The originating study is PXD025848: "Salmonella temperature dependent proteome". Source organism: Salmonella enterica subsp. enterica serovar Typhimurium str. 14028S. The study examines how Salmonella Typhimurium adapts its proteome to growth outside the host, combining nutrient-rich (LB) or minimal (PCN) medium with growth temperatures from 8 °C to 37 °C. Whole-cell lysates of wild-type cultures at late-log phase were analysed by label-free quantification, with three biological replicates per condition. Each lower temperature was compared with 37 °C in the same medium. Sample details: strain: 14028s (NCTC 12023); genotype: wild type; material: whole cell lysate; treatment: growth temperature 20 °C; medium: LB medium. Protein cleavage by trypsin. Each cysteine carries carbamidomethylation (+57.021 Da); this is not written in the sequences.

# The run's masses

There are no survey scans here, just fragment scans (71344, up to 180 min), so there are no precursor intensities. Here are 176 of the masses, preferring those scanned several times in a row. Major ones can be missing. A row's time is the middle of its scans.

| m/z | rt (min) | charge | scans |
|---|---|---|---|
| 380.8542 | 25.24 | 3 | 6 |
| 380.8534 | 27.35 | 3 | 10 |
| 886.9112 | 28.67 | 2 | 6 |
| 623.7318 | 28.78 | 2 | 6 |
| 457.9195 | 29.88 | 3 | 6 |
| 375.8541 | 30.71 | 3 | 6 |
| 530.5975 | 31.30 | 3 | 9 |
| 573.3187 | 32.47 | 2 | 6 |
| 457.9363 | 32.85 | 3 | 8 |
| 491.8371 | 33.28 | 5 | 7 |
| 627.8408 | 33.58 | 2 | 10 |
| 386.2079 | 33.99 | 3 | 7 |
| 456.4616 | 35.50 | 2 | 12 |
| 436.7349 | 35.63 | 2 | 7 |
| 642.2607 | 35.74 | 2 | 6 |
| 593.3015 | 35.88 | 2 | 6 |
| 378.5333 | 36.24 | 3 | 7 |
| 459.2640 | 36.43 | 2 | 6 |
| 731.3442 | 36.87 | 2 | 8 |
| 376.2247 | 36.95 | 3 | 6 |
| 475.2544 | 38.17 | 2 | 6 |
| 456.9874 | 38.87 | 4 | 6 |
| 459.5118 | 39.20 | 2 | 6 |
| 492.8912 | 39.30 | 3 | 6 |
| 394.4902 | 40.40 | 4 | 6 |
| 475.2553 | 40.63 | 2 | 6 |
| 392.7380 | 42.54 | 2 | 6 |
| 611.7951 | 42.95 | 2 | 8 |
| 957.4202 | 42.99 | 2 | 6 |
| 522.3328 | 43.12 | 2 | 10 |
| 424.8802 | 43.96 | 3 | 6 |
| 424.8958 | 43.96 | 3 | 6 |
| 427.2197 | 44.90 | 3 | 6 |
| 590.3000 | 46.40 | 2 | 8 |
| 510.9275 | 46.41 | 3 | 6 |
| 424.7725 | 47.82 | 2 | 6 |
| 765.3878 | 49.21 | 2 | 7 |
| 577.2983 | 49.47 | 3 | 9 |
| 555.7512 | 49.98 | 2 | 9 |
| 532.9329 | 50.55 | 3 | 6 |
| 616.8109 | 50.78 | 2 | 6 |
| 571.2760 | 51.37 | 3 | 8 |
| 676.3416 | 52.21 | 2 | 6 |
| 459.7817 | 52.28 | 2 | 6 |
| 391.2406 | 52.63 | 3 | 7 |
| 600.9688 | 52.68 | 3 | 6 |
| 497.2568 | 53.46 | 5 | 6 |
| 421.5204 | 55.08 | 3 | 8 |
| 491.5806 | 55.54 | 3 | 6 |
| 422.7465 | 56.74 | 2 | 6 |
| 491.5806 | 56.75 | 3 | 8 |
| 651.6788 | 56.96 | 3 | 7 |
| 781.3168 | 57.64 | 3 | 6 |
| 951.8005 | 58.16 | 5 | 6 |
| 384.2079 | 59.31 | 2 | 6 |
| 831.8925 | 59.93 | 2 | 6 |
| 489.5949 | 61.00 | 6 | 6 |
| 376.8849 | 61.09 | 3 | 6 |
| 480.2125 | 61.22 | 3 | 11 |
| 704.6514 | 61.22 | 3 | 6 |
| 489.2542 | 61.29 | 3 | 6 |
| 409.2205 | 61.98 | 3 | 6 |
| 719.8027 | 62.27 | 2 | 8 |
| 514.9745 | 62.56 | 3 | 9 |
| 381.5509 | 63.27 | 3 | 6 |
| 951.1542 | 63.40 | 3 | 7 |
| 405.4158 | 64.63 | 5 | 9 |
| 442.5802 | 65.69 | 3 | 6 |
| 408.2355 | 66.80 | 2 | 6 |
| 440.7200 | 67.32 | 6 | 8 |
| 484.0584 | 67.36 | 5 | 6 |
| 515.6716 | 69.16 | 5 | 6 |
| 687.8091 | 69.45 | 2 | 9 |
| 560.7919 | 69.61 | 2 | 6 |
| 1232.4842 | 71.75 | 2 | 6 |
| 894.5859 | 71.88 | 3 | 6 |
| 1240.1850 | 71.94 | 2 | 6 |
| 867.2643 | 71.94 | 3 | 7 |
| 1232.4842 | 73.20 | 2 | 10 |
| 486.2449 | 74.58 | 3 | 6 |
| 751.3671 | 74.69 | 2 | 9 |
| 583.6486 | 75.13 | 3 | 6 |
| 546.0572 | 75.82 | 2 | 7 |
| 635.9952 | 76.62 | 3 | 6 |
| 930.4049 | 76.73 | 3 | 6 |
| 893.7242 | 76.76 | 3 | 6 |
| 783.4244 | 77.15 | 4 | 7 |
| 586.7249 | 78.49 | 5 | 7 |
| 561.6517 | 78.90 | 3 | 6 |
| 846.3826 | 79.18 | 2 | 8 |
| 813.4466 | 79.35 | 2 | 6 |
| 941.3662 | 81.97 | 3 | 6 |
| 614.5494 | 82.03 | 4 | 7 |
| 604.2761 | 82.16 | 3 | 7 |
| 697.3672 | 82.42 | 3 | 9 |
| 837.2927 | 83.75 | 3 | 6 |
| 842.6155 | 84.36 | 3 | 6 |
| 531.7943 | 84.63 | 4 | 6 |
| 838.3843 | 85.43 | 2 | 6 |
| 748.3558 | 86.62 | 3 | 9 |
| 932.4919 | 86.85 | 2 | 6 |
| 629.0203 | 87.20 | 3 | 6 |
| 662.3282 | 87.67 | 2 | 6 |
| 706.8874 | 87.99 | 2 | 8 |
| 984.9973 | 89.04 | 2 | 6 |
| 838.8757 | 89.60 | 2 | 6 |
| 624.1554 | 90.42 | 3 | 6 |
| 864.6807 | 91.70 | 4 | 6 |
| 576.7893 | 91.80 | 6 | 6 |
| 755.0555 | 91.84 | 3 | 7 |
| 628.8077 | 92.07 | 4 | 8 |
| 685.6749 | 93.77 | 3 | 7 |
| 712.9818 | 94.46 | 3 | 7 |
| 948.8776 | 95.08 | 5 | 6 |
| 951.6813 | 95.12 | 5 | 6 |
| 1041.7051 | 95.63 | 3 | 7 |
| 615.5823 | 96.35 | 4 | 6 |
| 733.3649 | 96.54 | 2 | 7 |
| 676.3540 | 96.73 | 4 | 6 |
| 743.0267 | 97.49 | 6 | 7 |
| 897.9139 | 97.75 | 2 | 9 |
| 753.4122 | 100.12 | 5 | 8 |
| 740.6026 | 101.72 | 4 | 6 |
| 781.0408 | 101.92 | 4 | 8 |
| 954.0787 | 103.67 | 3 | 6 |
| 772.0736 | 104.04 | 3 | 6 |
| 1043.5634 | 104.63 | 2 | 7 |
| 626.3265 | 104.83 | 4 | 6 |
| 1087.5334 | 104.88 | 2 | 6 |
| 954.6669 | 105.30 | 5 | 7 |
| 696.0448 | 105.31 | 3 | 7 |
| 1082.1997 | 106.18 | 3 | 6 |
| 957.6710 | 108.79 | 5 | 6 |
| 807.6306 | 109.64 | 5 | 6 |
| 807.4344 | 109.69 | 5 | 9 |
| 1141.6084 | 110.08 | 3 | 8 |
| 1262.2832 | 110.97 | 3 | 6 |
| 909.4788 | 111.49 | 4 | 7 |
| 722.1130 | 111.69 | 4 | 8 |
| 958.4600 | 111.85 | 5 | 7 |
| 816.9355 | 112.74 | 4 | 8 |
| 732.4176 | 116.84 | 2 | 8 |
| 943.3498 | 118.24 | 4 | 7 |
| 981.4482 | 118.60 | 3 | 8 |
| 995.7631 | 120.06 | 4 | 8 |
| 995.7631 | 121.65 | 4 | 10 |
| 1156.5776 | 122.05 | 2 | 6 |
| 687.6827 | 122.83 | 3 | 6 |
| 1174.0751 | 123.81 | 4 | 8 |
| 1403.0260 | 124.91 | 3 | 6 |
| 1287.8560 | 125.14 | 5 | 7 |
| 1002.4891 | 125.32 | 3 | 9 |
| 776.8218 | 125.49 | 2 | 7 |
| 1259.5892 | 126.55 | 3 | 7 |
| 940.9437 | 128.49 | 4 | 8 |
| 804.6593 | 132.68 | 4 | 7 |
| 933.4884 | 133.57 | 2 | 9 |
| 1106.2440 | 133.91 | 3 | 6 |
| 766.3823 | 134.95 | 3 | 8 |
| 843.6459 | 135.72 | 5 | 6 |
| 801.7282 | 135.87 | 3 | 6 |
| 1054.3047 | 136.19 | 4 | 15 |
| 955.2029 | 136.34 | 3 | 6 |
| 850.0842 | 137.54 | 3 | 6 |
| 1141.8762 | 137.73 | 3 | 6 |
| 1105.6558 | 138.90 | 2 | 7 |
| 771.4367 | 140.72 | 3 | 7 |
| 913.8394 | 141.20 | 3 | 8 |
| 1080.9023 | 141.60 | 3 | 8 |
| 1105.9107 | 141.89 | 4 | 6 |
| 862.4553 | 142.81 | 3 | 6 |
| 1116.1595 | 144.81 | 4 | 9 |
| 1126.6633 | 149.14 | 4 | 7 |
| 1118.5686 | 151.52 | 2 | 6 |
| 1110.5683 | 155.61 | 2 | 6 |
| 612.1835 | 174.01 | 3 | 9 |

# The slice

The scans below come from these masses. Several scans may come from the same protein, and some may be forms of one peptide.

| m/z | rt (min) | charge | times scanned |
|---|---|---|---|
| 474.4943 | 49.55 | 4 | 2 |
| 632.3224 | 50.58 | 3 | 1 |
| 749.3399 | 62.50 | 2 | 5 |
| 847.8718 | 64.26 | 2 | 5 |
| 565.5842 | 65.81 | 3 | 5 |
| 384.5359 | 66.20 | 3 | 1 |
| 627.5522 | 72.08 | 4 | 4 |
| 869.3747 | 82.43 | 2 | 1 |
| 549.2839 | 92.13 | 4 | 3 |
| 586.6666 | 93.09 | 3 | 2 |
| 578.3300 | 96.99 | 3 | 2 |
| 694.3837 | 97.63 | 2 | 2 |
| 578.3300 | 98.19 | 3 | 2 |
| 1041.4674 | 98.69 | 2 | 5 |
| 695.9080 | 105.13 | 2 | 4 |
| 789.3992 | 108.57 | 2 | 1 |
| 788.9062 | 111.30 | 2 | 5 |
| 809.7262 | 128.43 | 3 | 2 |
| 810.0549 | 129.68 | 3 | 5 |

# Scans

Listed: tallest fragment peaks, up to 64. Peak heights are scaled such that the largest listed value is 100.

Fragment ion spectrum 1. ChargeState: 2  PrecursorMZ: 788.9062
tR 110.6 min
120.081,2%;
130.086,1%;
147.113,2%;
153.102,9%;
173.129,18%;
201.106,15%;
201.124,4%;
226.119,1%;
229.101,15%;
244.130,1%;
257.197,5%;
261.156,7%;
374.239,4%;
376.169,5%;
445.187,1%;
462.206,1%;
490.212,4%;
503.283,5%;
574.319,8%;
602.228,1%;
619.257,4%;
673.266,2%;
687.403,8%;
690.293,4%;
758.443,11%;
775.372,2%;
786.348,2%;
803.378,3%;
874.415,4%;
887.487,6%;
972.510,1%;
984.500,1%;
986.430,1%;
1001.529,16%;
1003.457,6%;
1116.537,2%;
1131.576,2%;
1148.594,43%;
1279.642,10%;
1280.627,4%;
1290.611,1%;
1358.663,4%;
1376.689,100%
Assigned peaks: y1 = 147.113, y2 = 261.156, y3 = 374.239, y4 = 503.283, y5 = 574.319, y6 = 687.403, y7 = 758.443, y8 = 887.487, y9 = 1001.529, y10 = 1148.594, y11 = 1279.642, y12 = 1376.689, b2 = 201.124, y1-NH3 = 130.086, y2-NH3 = 244.130, y9-NH3 = 984.500, y10-NH3 = 1131.576, a2 = 173.129, int(PM-CO) = 201.106, int(PM) = 229.101, int(PMF) = 376.169, int(PMFN) = 490.212, int(PMFNE) = 619.257, int(PMFNEA) = 690.293, immonium F = 120.081
Peptide candidates:
1) TVPMFNEALAELNK - 99%
Protein: Small ribosomal subunit protein uS2 (rpsB, P66541)

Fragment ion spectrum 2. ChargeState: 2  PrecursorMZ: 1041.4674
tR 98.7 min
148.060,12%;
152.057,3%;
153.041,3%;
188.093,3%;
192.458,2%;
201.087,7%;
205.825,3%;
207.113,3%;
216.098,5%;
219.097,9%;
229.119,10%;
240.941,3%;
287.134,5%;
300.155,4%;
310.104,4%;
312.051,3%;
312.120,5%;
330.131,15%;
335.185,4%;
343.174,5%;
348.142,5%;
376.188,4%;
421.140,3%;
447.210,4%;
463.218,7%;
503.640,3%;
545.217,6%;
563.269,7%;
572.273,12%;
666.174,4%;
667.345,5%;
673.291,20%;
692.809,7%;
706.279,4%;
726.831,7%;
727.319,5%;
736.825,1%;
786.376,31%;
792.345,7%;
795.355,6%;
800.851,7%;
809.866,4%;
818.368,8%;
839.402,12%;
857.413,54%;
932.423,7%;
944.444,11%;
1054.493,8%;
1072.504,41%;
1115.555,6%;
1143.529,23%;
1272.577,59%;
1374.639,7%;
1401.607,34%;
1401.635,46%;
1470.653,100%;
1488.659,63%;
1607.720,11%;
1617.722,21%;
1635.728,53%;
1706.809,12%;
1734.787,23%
Assigned peaks: y1 = 148.060, y2 = 219.097, y3 = 348.142, y4 = 447.210, b3 = 343.174, b6 = 673.291, b7 = 786.376, b8 = 857.413, b9 = 944.444, b10 = 1072.504, b11²⁺ = 572.273, b12 = 1272.577, b13 = 1401.635, b14 = 1488.659, b15 = 1635.728, b15²⁺ = 818.368, b16 = 1734.787, b17²⁺ = 932.423, y2-H2O = 201.087, y3-H2O = 330.131, y7-H2O = 792.345, b8-H2O = 839.402, b10-H2O = 1054.493, b11-H2O²⁺ = 563.269, b13-NH3²⁺ = 692.809, b14-H2O = 1470.653, b15-H2O = 1617.722, a16 = 1706.809, int(SQ) = 216.098, int(DL) = 229.119, int(ASQ) = 287.134, int(DLA) = 300.155, int(FVE) = 376.188, int(ESFV) = 463.218
Peptide candidates:
1) EGRSQDLASQAEESFVEAE - 99%
Protein: Small ribosomal subunit protein uS2 (rpsB, P66541)

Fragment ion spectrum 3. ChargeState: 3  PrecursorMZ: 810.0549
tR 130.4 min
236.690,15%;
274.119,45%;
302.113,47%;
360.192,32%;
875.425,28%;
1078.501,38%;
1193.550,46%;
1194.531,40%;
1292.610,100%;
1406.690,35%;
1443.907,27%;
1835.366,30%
Assigned peaks: y11 = 1078.501, y12 = 1193.550, y13 = 1292.610, y17²⁺ = 875.425, b2 = 302.113, a2 = 274.119
Peptide candidates:
1) DWYTLMNVIVN(deam)GSASEADSARK - 60%
Protein: Stringent starvation protein A (sspA, A0A0F6B7D2), if the peptide is right

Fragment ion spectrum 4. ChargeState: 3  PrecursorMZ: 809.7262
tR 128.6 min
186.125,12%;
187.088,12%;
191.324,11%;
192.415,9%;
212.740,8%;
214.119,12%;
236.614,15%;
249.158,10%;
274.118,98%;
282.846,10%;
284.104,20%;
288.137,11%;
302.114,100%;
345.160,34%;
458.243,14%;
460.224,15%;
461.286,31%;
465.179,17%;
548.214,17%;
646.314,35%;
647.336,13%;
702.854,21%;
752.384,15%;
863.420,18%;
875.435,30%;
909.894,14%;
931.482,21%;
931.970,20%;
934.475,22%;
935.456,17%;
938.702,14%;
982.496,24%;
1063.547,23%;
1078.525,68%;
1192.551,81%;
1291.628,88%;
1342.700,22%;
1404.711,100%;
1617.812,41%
Assigned peaks: y4 = 461.286, y6 = 647.336, y8 = 863.420, y9 = 934.475, y11 = 1078.525, y12 = 1192.551, y13 = 1291.628, y13²⁺ = 646.314, y14 = 1404.711, y14²⁺ = 702.854, y15²⁺ = 752.384, y16 = 1617.812, y18²⁺ = 931.482, y20²⁺ = 1063.547, b2 = 302.114, b3 = 465.179, b2-H2O = 284.104, b4-H2O = 548.214, a2 = 274.118, int(NV-CO) = 186.125, int(NV) = 214.119, int(MNV) = 345.160, int(LMNV) = 458.243, int(TLMN) = 460.224
Peptide candidates:
1) DWYTLMNVIVNGSASEADSARK - 99%
Protein: Stringent starvation protein A (sspA, A0A0F6B7D2)

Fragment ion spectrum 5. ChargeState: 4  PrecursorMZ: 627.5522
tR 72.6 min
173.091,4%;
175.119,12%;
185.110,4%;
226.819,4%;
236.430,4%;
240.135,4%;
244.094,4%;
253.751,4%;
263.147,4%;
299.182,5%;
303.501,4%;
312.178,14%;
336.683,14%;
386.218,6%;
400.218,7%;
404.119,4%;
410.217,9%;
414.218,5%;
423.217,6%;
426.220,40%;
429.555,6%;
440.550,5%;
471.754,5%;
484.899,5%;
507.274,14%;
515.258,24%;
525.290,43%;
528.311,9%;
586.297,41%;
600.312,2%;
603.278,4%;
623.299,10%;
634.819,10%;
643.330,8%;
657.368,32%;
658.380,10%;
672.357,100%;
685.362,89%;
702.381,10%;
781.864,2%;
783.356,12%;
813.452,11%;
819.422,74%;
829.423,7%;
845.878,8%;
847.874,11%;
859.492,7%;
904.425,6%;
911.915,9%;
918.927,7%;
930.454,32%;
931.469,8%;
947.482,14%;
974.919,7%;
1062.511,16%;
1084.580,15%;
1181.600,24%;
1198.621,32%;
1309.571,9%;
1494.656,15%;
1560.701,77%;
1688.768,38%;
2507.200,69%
Assigned peaks: y1 = 175.119, y2 = 312.178, y3 = 426.220, y4 = 525.290, y4²⁺ = 263.147, y5 = 672.357, y5²⁺ = 336.683, y6 = 819.422, y6²⁺ = 410.217, y7 = 947.482, y8 = 1062.511, y10 = 1309.571, y12 = 1494.656, y13²⁺ = 783.356, y14²⁺ = 847.874, y15²⁺ = 911.915, b3 = 299.182, b4 = 386.218, b5 = 515.258, b6 = 586.297, b7 = 685.362, b8 = 813.452, b9²⁺ = 471.754, b10²⁺ = 507.274, b11 = 1084.580, b12 = 1198.621, b12³⁺ = 400.218, b13²⁺ = 643.330, b15 = 1560.701, b16 = 1688.768, y7-NH3 = 930.454, b12-NH3 = 1181.600, b13-NH3²⁺ = 634.819, a7 = 657.368, parent-NH3⁴⁺ = 623.299, parent = 2507.200, int(DQ) = 244.094
Peptide candidates:
1) RAASEAVKEAANSCDQFFVNHR - 99%
Protein: Small ribosomal subunit protein uS2 (rpsB, P66541)

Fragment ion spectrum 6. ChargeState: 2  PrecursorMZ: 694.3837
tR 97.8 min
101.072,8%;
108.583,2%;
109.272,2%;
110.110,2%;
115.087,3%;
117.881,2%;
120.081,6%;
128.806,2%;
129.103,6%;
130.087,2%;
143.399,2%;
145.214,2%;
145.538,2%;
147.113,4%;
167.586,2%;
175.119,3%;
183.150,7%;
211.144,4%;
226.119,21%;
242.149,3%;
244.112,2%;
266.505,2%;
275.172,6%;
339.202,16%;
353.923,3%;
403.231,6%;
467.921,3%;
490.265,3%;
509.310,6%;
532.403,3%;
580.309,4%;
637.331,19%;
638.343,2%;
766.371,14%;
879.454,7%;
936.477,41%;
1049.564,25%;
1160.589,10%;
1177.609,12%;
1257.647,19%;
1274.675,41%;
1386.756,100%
Assigned peaks: y1 = 147.113, y3 = 275.172, y5 = 403.231, y6 = 490.265, y7 = 637.331, y8 = 766.371, y9 = 879.454, y10 = 936.477, y11 = 1049.564, y12 = 1177.609, y13 = 1274.675, b2 = 211.144, b3 = 339.202, b5 = 509.310, y1-H2O = 129.103, y1-NH3 = 130.087, y12-NH3 = 1160.589, y12-H2O²⁺ = 580.309, y13-NH3 = 1257.647, a2 = 183.150, int(PQ) = 226.119, int(QL) = 242.149, immonium Q = 101.072, immonium F = 120.081
Peptide candidates:
1) LPQLGIEFSGAGAK - 99%
Protein: Stringent starvation protein A (sspA, A0A0F6B7D2)

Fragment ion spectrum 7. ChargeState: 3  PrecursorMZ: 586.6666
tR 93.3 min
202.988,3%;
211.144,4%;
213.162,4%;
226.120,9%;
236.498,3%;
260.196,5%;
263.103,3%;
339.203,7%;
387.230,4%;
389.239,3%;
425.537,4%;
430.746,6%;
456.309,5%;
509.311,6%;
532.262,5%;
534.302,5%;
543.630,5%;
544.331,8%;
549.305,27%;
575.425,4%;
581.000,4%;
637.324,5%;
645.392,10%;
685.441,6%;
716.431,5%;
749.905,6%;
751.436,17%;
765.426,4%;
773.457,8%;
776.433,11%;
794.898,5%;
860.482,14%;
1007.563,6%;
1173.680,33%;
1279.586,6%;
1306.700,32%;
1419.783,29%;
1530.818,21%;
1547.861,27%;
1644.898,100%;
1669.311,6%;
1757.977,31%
Relative to scan 6, this peptide measures about 370.23 Da heavier. The peaks in common include scan 6's b2, b3 and b5. Moved by the same mass: scan 6's y3 to 645.392 (y6 here), y5 to 773.457 (y8 here), y6 to 860.482 (y9 here), y7 to 1007.563 (y10 here), y10 to 1306.700 (y13 here).
Assigned peaks: y2 = 260.196, y3 = 389.239, y6 = 645.392, y7 = 716.431, y8 = 773.457, y8²⁺ = 387.230, y9 = 860.482, y9²⁺ = 430.746, y10 = 1007.563, y13 = 1306.700, y14 = 1419.783, y15 = 1547.861, y16 = 1644.898, b2 = 211.144, b3 = 339.203, b5 = 509.311, b7 = 751.436, b15²⁺ = 749.905, y15-NH3 = 1530.818, y15-H2O²⁺ = 765.426, parent = 1757.977, int(PQ) = 226.120
Peptide candidates:
1) LPQLGIEFSGAGAKELK - 99%
Protein: Stringent starvation protein A (sspA, A0A0F6B7D2)

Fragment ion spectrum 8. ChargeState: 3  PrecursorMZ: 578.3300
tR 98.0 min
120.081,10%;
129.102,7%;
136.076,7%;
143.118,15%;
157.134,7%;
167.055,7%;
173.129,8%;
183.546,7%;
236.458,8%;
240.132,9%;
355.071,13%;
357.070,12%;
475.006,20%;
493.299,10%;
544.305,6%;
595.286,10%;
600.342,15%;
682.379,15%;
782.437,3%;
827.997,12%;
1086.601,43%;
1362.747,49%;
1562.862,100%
Assigned peaks: y11 = 1086.601, y12²⁺ = 600.342, y13 = 1362.747, y15 = 1562.862, b3-H2O = 240.132, a2 = 143.118, immonium Y = 136.076
Peptide candidates:
1) AVSLYLGAVAATVREGR - 90%
Protein: Small ribosomal subunit protein uS2 (rpsB, P66541)

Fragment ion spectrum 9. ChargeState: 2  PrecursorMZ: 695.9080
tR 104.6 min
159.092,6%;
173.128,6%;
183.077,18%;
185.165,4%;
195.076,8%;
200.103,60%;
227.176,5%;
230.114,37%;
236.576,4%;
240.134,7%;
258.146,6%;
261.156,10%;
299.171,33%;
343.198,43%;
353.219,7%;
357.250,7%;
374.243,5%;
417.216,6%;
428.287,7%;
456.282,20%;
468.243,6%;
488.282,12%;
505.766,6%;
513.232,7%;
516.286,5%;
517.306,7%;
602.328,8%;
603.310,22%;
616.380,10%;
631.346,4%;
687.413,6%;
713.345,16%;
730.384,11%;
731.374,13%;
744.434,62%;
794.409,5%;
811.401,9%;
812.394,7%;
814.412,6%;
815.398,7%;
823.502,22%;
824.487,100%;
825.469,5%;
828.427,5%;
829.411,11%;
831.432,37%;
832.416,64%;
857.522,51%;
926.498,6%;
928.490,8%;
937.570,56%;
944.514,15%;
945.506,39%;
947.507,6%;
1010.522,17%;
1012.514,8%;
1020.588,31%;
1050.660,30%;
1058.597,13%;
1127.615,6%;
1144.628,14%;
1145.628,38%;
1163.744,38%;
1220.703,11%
Compared with scan 8, this peptide measures about 342.17 Da lighter. Moved by the same mass: that scan's y11 to 744.434 (y8 here), y13 to 1020.588 (y10 here), y15 to 1220.703 (y12 here).
Assigned peaks: y5 = 517.306, y6 = 616.380, y7 = 687.413, y8 = 744.434, y9 = 857.522, y10 = 1020.588, y12 = 1220.703, b3 = 258.146, b3-H2O = 240.134, b4-H2O = 353.219, b5-H2O = 516.286
Peptide candidates:
1) AVSLYLGAVAATVR - 99%
Protein: Small ribosomal subunit protein uS2 (rpsB, P66541)

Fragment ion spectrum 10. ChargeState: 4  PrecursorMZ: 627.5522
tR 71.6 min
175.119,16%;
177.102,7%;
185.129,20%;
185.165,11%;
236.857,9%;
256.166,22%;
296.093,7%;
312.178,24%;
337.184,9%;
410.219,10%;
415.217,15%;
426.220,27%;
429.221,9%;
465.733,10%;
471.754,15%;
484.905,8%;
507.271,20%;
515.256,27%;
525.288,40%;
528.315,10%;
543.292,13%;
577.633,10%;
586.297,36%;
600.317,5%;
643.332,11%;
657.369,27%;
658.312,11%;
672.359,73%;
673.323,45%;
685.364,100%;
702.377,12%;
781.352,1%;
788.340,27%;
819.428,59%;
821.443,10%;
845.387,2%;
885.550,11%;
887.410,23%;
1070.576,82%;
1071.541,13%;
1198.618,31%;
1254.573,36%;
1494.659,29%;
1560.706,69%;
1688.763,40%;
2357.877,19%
Same precursor as scan 5. The peaks in common include that scan's y1, y2, y3, y4, y5, y6, y6²⁺ and y12.
Assigned peaks: y1 = 175.119, y2 = 312.178, y3 = 426.220, y4 = 525.288, y5 = 672.359, y6 = 819.428, y6²⁺ = 410.219, y12 = 1494.659, b5 = 515.256, b6 = 586.297, b7 = 685.364, b9²⁺ = 471.754, b10²⁺ = 507.271, b12 = 1198.618, b13²⁺ = 643.332, b13³⁺ = 429.221, b15 = 1560.706, b16 = 1688.763, y7-NH3²⁺ = 465.733, a7 = 657.369
Peptide candidates:
1) RAASEAVKEAANSCDQFFVNHR - 99%
Protein: Small ribosomal subunit protein uS2 (rpsB, P66541)

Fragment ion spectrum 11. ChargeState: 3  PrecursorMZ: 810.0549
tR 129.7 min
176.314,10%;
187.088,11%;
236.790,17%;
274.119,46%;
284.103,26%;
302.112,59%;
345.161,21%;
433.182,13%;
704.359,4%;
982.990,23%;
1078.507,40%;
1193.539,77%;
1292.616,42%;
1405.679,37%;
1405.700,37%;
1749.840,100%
Relative to scan 4, the neutral mass is about 0.99 Da heavier. Recurring here: that scan's b2 and y11. Moved by the same mass: scan 4's y12 to 1193.539, y13 to 1292.616, y14 to 1405.700.
Assigned peaks: y11 = 1078.507, y12 = 1193.539, y13 = 1292.616, y14 = 1405.700, y17 = 1749.840, b2 = 302.112, b2-H2O = 284.103, a2 = 274.119, int(MNV) = 345.161
Peptide candidates:
1) DWYTLMNVIVN(deam)GSASEADSARK - 90%
Protein: Stringent starvation protein A (sspA, A0A0F6B7D2)

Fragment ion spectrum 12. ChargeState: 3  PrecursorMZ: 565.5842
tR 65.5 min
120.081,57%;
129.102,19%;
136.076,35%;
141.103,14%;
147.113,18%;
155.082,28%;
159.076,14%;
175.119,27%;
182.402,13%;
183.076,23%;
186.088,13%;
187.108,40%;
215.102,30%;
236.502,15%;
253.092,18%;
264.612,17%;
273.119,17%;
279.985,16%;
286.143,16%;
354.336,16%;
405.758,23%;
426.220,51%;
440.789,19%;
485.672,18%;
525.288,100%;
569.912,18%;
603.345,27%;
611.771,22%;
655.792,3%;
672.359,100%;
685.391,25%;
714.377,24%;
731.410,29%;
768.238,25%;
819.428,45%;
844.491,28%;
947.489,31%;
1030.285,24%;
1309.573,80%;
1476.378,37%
Compared with scan 5, the neutral mass is about 812.45 Da lighter. Recurring here: that scan's y1, y3, y4, y5, y6, y7 and y10.
Assigned peaks: y1 = 175.119, y3 = 426.220, y4 = 525.288, y5 = 672.359, y6 = 819.428, y7 = 947.489, y9²⁺ = 611.771, y10 = 1309.573, b2-H2O = 183.076, int(AN) = 186.088, int(ANS) = 273.119, immonium F = 120.081
Peptide candidates:
1) EAANSCDQFFVNHR - 99%
Protein: Small ribosomal subunit protein uS2 (rpsB, P66541)

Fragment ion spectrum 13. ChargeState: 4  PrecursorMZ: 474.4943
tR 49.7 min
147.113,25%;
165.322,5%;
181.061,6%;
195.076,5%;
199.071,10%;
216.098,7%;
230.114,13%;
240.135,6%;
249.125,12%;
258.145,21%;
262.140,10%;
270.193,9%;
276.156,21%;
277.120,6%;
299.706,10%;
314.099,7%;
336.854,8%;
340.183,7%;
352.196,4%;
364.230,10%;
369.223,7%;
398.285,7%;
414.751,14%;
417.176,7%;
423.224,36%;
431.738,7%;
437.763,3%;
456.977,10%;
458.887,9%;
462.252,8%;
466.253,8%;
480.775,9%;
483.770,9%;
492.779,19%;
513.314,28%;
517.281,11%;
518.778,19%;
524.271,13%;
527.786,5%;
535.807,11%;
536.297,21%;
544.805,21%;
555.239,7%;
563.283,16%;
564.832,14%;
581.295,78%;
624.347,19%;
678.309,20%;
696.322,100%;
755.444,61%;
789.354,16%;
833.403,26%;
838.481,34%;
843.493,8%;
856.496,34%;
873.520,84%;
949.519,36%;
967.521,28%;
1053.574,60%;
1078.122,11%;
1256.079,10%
Assigned peaks: y1 = 147.113, y2 = 276.156, y3 = 423.224, y4 = 524.271, y5 = 581.295, y6 = 696.322, b2 = 270.193, b3 = 398.285, b4 = 513.314, b6 = 755.444, b7 = 856.496, b8²⁺ = 492.779, b9²⁺ = 536.297, y2-H2O = 258.145, y5-H2O = 563.283, y6-H2O = 678.309, b6-H2O²⁺ = 369.223, b7-H2O = 838.481, b8-NH3 = 967.521, b8-H2O²⁺ = 483.770, b9-H2O = 1053.574, b9-NH3²⁺ = 527.786, int(QS) = 216.098, int(TQ) = 230.114, int(TF) = 249.125, int(FE) = 277.120
Peptide candidates:
1) RLKDLETQSQDGTFEK - 99%
Protein: Small ribosomal subunit protein uS2 (rpsB, P66541)

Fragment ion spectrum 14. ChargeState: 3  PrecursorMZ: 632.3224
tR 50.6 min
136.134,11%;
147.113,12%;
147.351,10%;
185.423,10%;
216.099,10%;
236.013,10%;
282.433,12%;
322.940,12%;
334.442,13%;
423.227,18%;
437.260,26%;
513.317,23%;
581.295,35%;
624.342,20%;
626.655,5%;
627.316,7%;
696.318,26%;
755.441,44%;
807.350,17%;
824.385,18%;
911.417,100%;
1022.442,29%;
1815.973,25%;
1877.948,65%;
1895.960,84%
Same neutral mass as scan 13, at another charge. Recurring here: that scan's b4, b6, y1, y3, y5 and y6.
Assigned peaks: y1 = 147.113, y3 = 423.227, y5 = 581.295, y6 = 696.318, y7 = 824.385, y8 = 911.417, b4 = 513.317, b6 = 755.441, y7-NH3 = 807.350, y9-NH3 = 1022.442, parent-NH3³⁺ = 626.655, int(QS) = 216.099
Peptide candidates:
1) RLKDLETQSQDGTFEK - 99%
Protein: Small ribosomal subunit protein uS2 (rpsB, P66541)

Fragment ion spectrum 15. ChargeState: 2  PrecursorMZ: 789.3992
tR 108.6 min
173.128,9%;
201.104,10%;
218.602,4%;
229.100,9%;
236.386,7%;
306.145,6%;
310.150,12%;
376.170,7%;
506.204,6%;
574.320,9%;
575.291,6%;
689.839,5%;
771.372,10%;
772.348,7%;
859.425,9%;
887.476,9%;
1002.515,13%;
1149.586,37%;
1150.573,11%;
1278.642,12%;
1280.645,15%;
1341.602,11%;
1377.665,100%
Relative to scan 1, this peptide measures about 0.99 Da heavier. Recurring here: scan 1's y5 and y8. Shifted by that mass: that scan's y9 to 1002.515, y10 to 1149.586, y11 to 1280.645, y12 to 1377.665.
Assigned peaks: y5 = 574.320, y8 = 887.476, y9 = 1002.515, y10 = 1149.586, y10²⁺ = 575.291, y11 = 1280.645, y12 = 1377.665, a2 = 173.128, int(PM-CO) = 201.104, int(PM) = 229.100, int(PMF) = 376.170
Peptide candidates:
1) TVPMFN(deam)EALAELNK - 85%
Protein: Small ribosomal subunit protein uS2 (rpsB, P66541)

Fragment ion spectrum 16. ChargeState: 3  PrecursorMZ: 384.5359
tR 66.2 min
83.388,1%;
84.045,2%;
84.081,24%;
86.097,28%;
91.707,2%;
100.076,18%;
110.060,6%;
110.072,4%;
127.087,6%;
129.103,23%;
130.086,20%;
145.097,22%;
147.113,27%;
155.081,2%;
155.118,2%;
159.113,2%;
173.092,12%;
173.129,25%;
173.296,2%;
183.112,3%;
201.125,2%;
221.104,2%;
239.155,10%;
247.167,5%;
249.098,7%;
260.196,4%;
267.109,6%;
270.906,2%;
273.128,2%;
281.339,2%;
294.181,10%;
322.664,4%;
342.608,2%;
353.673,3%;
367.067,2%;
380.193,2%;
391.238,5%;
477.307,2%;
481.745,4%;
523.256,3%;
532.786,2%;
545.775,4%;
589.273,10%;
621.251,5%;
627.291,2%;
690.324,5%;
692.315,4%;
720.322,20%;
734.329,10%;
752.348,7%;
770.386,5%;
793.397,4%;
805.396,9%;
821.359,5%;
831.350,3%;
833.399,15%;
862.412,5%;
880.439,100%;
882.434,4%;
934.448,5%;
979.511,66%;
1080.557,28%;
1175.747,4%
Assigned peaks: y1 = 147.113, y2 = 260.196, y3 = 391.238, y7 = 880.439, y8 = 979.511, y9 = 1080.557, b2 = 173.092, y1-H2O = 129.103, y1-NH3 = 130.086, y8-NH3²⁺ = 481.745, b2-H2O = 155.081, a2 = 145.097, int(TV-CO) = 173.129, int(TV-H2O) = 183.112, int(TV) = 201.125, immonium K-NH3 = 84.081, immonium L/I = 86.097
Peptide candidates:
1) ATVSMRDMLK - 99%
Protein: Small ribosomal subunit protein uS2 (rpsB, P66541)

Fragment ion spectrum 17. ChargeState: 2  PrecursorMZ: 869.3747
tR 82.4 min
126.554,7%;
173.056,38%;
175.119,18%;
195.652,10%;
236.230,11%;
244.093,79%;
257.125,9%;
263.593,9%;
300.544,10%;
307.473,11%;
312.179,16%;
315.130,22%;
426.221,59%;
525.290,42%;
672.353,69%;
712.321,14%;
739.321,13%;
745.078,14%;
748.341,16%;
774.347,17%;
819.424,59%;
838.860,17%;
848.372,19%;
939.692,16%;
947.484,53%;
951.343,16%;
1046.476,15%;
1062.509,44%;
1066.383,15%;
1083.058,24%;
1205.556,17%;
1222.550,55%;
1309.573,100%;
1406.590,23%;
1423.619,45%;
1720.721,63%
Against scan 12, this peptide measures about 43.00 Da heavier. Shared peaks include scan 12's y1, y3, y4, y5, y6, y7 and y10.
Assigned peaks: y1 = 175.119, y2 = 312.179, y3 = 426.221, y4 = 525.290, y5 = 672.353, y6 = 819.424, y7 = 947.484, y8 = 1062.509, y9 = 1222.550, y10 = 1309.573, y11 = 1423.619, b1 = 173.056, b2 = 244.093, b3 = 315.130, b9 = 1066.383, y11-NH3 = 1406.590, y12-NH3²⁺ = 739.321, y13-H2O²⁺ = 774.347, int(AAN) = 257.125
Peptide candidates:
1) (carb)-EAANSCDQFFVNHR - 90%
Protein: Small ribosomal subunit protein uS2 (rpsB, P66541)

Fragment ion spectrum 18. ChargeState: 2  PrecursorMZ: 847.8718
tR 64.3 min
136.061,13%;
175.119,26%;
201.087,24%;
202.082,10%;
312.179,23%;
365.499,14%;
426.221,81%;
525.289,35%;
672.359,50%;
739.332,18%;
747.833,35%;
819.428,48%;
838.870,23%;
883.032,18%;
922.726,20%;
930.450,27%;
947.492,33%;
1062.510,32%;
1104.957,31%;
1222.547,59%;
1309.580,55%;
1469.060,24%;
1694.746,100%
Same neutral mass as scan 12, in a different charge state. The peaks in common include that scan's y1, y3, y4, y5, y6, y7 and y10.
Assigned peaks: y1 = 175.119, y2 = 312.179, y3 = 426.221, y4 = 525.289, y5 = 672.359, y6 = 819.428, y7 = 947.492, y8 = 1062.510, y9 = 1222.547, y10 = 1309.580, y12²⁺ = 747.833, b2 = 201.087, y7-NH3 = 930.450, parent-H2O²⁺ = 838.870, parent = 1694.746, int(NS) = 202.082
Peptide candidates:
1) EAANSCDQFFVNHR - 99%
Protein: Small ribosomal subunit protein uS2 (rpsB, P66541)

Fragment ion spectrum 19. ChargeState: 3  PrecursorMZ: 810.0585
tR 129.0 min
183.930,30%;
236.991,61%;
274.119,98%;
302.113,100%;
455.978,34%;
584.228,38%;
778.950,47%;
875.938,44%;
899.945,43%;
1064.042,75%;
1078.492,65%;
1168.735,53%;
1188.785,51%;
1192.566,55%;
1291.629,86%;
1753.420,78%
Assigned peaks: y11 = 1078.492, y12 = 1192.566, y13 = 1291.629, b2 = 302.113, a2 = 274.119
Peptide candidates:
1) DWYTLMNVIVNGSASEADSARK picked at isotope +1 - 55%
2) DWYTLMN(deam)VIVNGSASEADSARK - 5%
The 1 Da shift has two readings: isotope or deamidation.
Protein: Stringent starvation protein A (sspA, A0A0F6B7D2), if the peptide is right

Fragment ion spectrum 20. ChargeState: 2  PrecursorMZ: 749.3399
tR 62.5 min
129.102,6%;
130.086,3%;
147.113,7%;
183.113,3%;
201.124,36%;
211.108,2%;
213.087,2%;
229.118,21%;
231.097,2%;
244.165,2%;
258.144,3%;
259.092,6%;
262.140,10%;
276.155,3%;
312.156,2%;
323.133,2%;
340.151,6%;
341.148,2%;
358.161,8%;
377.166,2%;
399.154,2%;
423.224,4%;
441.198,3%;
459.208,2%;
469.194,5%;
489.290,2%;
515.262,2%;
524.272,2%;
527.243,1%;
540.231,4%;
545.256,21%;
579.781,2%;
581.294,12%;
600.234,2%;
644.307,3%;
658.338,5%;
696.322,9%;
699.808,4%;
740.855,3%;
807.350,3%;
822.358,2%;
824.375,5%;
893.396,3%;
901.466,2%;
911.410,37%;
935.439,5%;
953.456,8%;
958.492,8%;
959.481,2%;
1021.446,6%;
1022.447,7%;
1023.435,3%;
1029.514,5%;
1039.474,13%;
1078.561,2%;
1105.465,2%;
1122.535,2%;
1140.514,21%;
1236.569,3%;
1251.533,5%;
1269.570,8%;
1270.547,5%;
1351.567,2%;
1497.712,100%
Against scan 14, the neutral mass is about 397.28 Da lighter. The peaks in common include scan 14's y1, y3, y5, y6, y7 and y8. Moved by the same mass: scan 14's b6 to 358.161 (b3 here).
Assigned peaks: y1 = 147.113, y2 = 276.155, y3 = 423.224, y4 = 524.272, y5 = 581.294, y6 = 696.322, y7 = 824.375, y8 = 911.410, y9 = 1039.474, y10 = 1140.514, y11 = 1269.570, b2 = 229.118, b3 = 358.161, b4 = 459.208, b12 = 1351.567, y1-H2O = 129.102, y1-NH3 = 130.086, y2-H2O = 258.144, y7-NH3 = 807.350, y8-H2O = 893.396, y9-NH3 = 1022.447, b2-H2O = 211.108, b3-H2O = 340.151, b4-H2O = 441.198, a2 = 201.124, int(ET-H2O) = 213.087, int(ET) = 231.097
Peptide candidates:
1) DLETQSQDGTFEK - 99%
Protein: Small ribosomal subunit protein uS2 (rpsB, P66541)

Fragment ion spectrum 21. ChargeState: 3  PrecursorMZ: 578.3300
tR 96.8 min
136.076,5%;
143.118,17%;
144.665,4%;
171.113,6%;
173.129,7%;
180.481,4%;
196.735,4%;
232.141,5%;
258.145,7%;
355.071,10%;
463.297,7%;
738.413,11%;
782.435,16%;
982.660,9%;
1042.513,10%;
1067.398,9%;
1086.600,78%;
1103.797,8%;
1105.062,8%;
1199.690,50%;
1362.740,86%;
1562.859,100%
The same precursor as scan 8. Recurring here: scan 8's y11, y13 and y15.
Assigned peaks: y2 = 232.141, y11 = 1086.600, y12 = 1199.690, y13 = 1362.740, y14²⁺ = 738.413, y15 = 1562.859, b2 = 171.113, b3 = 258.145, a2 = 143.118, immonium Y = 136.076
Peptide candidates:
1) AVSLYLGAVAATVREGR - 90%
Protein: Small ribosomal subunit protein uS2 (rpsB, P66541)

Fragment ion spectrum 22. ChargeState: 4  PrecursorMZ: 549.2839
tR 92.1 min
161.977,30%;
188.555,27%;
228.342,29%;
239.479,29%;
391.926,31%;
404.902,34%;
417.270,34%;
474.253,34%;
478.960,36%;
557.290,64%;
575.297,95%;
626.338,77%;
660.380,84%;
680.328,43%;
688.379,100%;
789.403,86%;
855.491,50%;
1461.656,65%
Assigned peaks: y5 = 626.338, y6 = 789.403, y12²⁺ = 680.328, b4 = 474.253, b5 = 575.297, b6 = 688.379, b5-H2O = 557.290
Peptide candidates:
1) RSVMTLFSGPTDIYSHQVR - 90%
Protein: Stringent starvation protein A (sspA, A0A0F6B7D2)

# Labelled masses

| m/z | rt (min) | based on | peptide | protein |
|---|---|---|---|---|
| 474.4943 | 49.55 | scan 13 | RLKDLETQSQDGTFEK | rpsB |
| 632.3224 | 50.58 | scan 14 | RLKDLETQSQDGTFEK | rpsB |
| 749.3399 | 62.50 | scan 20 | DLETQSQDGTFEK | rpsB |
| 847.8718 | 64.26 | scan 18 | EAANSCDQFFVNHR | rpsB |
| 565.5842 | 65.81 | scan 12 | EAANSCDQFFVNHR | rpsB |
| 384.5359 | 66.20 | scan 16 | ATVSMRDMLK | rpsB |
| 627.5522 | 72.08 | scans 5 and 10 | RAASEAVKEAANSCDQFFVNHR | rpsB |
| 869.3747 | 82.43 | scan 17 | (carb)-EAANSCDQFFVNHR | rpsB |
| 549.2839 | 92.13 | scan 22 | RSVMTLFSGPTDIYSHQVR | sspA |
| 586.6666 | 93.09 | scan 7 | LPQLGIEFSGAGAKELK | sspA |
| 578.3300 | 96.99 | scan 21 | AVSLYLGAVAATVREGR | rpsB |
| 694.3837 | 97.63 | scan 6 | LPQLGIEFSGAGAK | sspA |
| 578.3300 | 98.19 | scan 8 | AVSLYLGAVAATVREGR | rpsB |
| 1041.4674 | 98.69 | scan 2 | EGRSQDLASQAEESFVEAE | rpsB |
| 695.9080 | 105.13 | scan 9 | AVSLYLGAVAATVR | rpsB |
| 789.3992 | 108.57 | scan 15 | TVPMFN(deam)EALAELNK | rpsB |
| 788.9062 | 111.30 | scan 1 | TVPMFNEALAELNK | rpsB |
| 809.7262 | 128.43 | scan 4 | DWYTLMNVIVNGSASEADSARK | sspA |
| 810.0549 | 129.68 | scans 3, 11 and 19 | DWYTLMNVIVN(deam)GSASEADSARK | sspA |

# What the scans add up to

- Scans 1, 2, 5, 8, 9, 10, 12, 13, 14, 15, 16, 17, 18, 20 and 21: 9 peptides of Small ribosomal subunit protein uS2 (rpsB, P66541). These scans cover residues 2-11, 46-59, 74-95, 113-128 and 209-241 of its 241 residues.
- Scans 4, 6, 7, 11 and 22: 4 peptides of Stringent starvation protein A (sspA, A0A0F6B7D2). These scans cover residues 8-26, 109-130 and 168-184 of its 212 residues. Scans 3 and 19 may belong here too.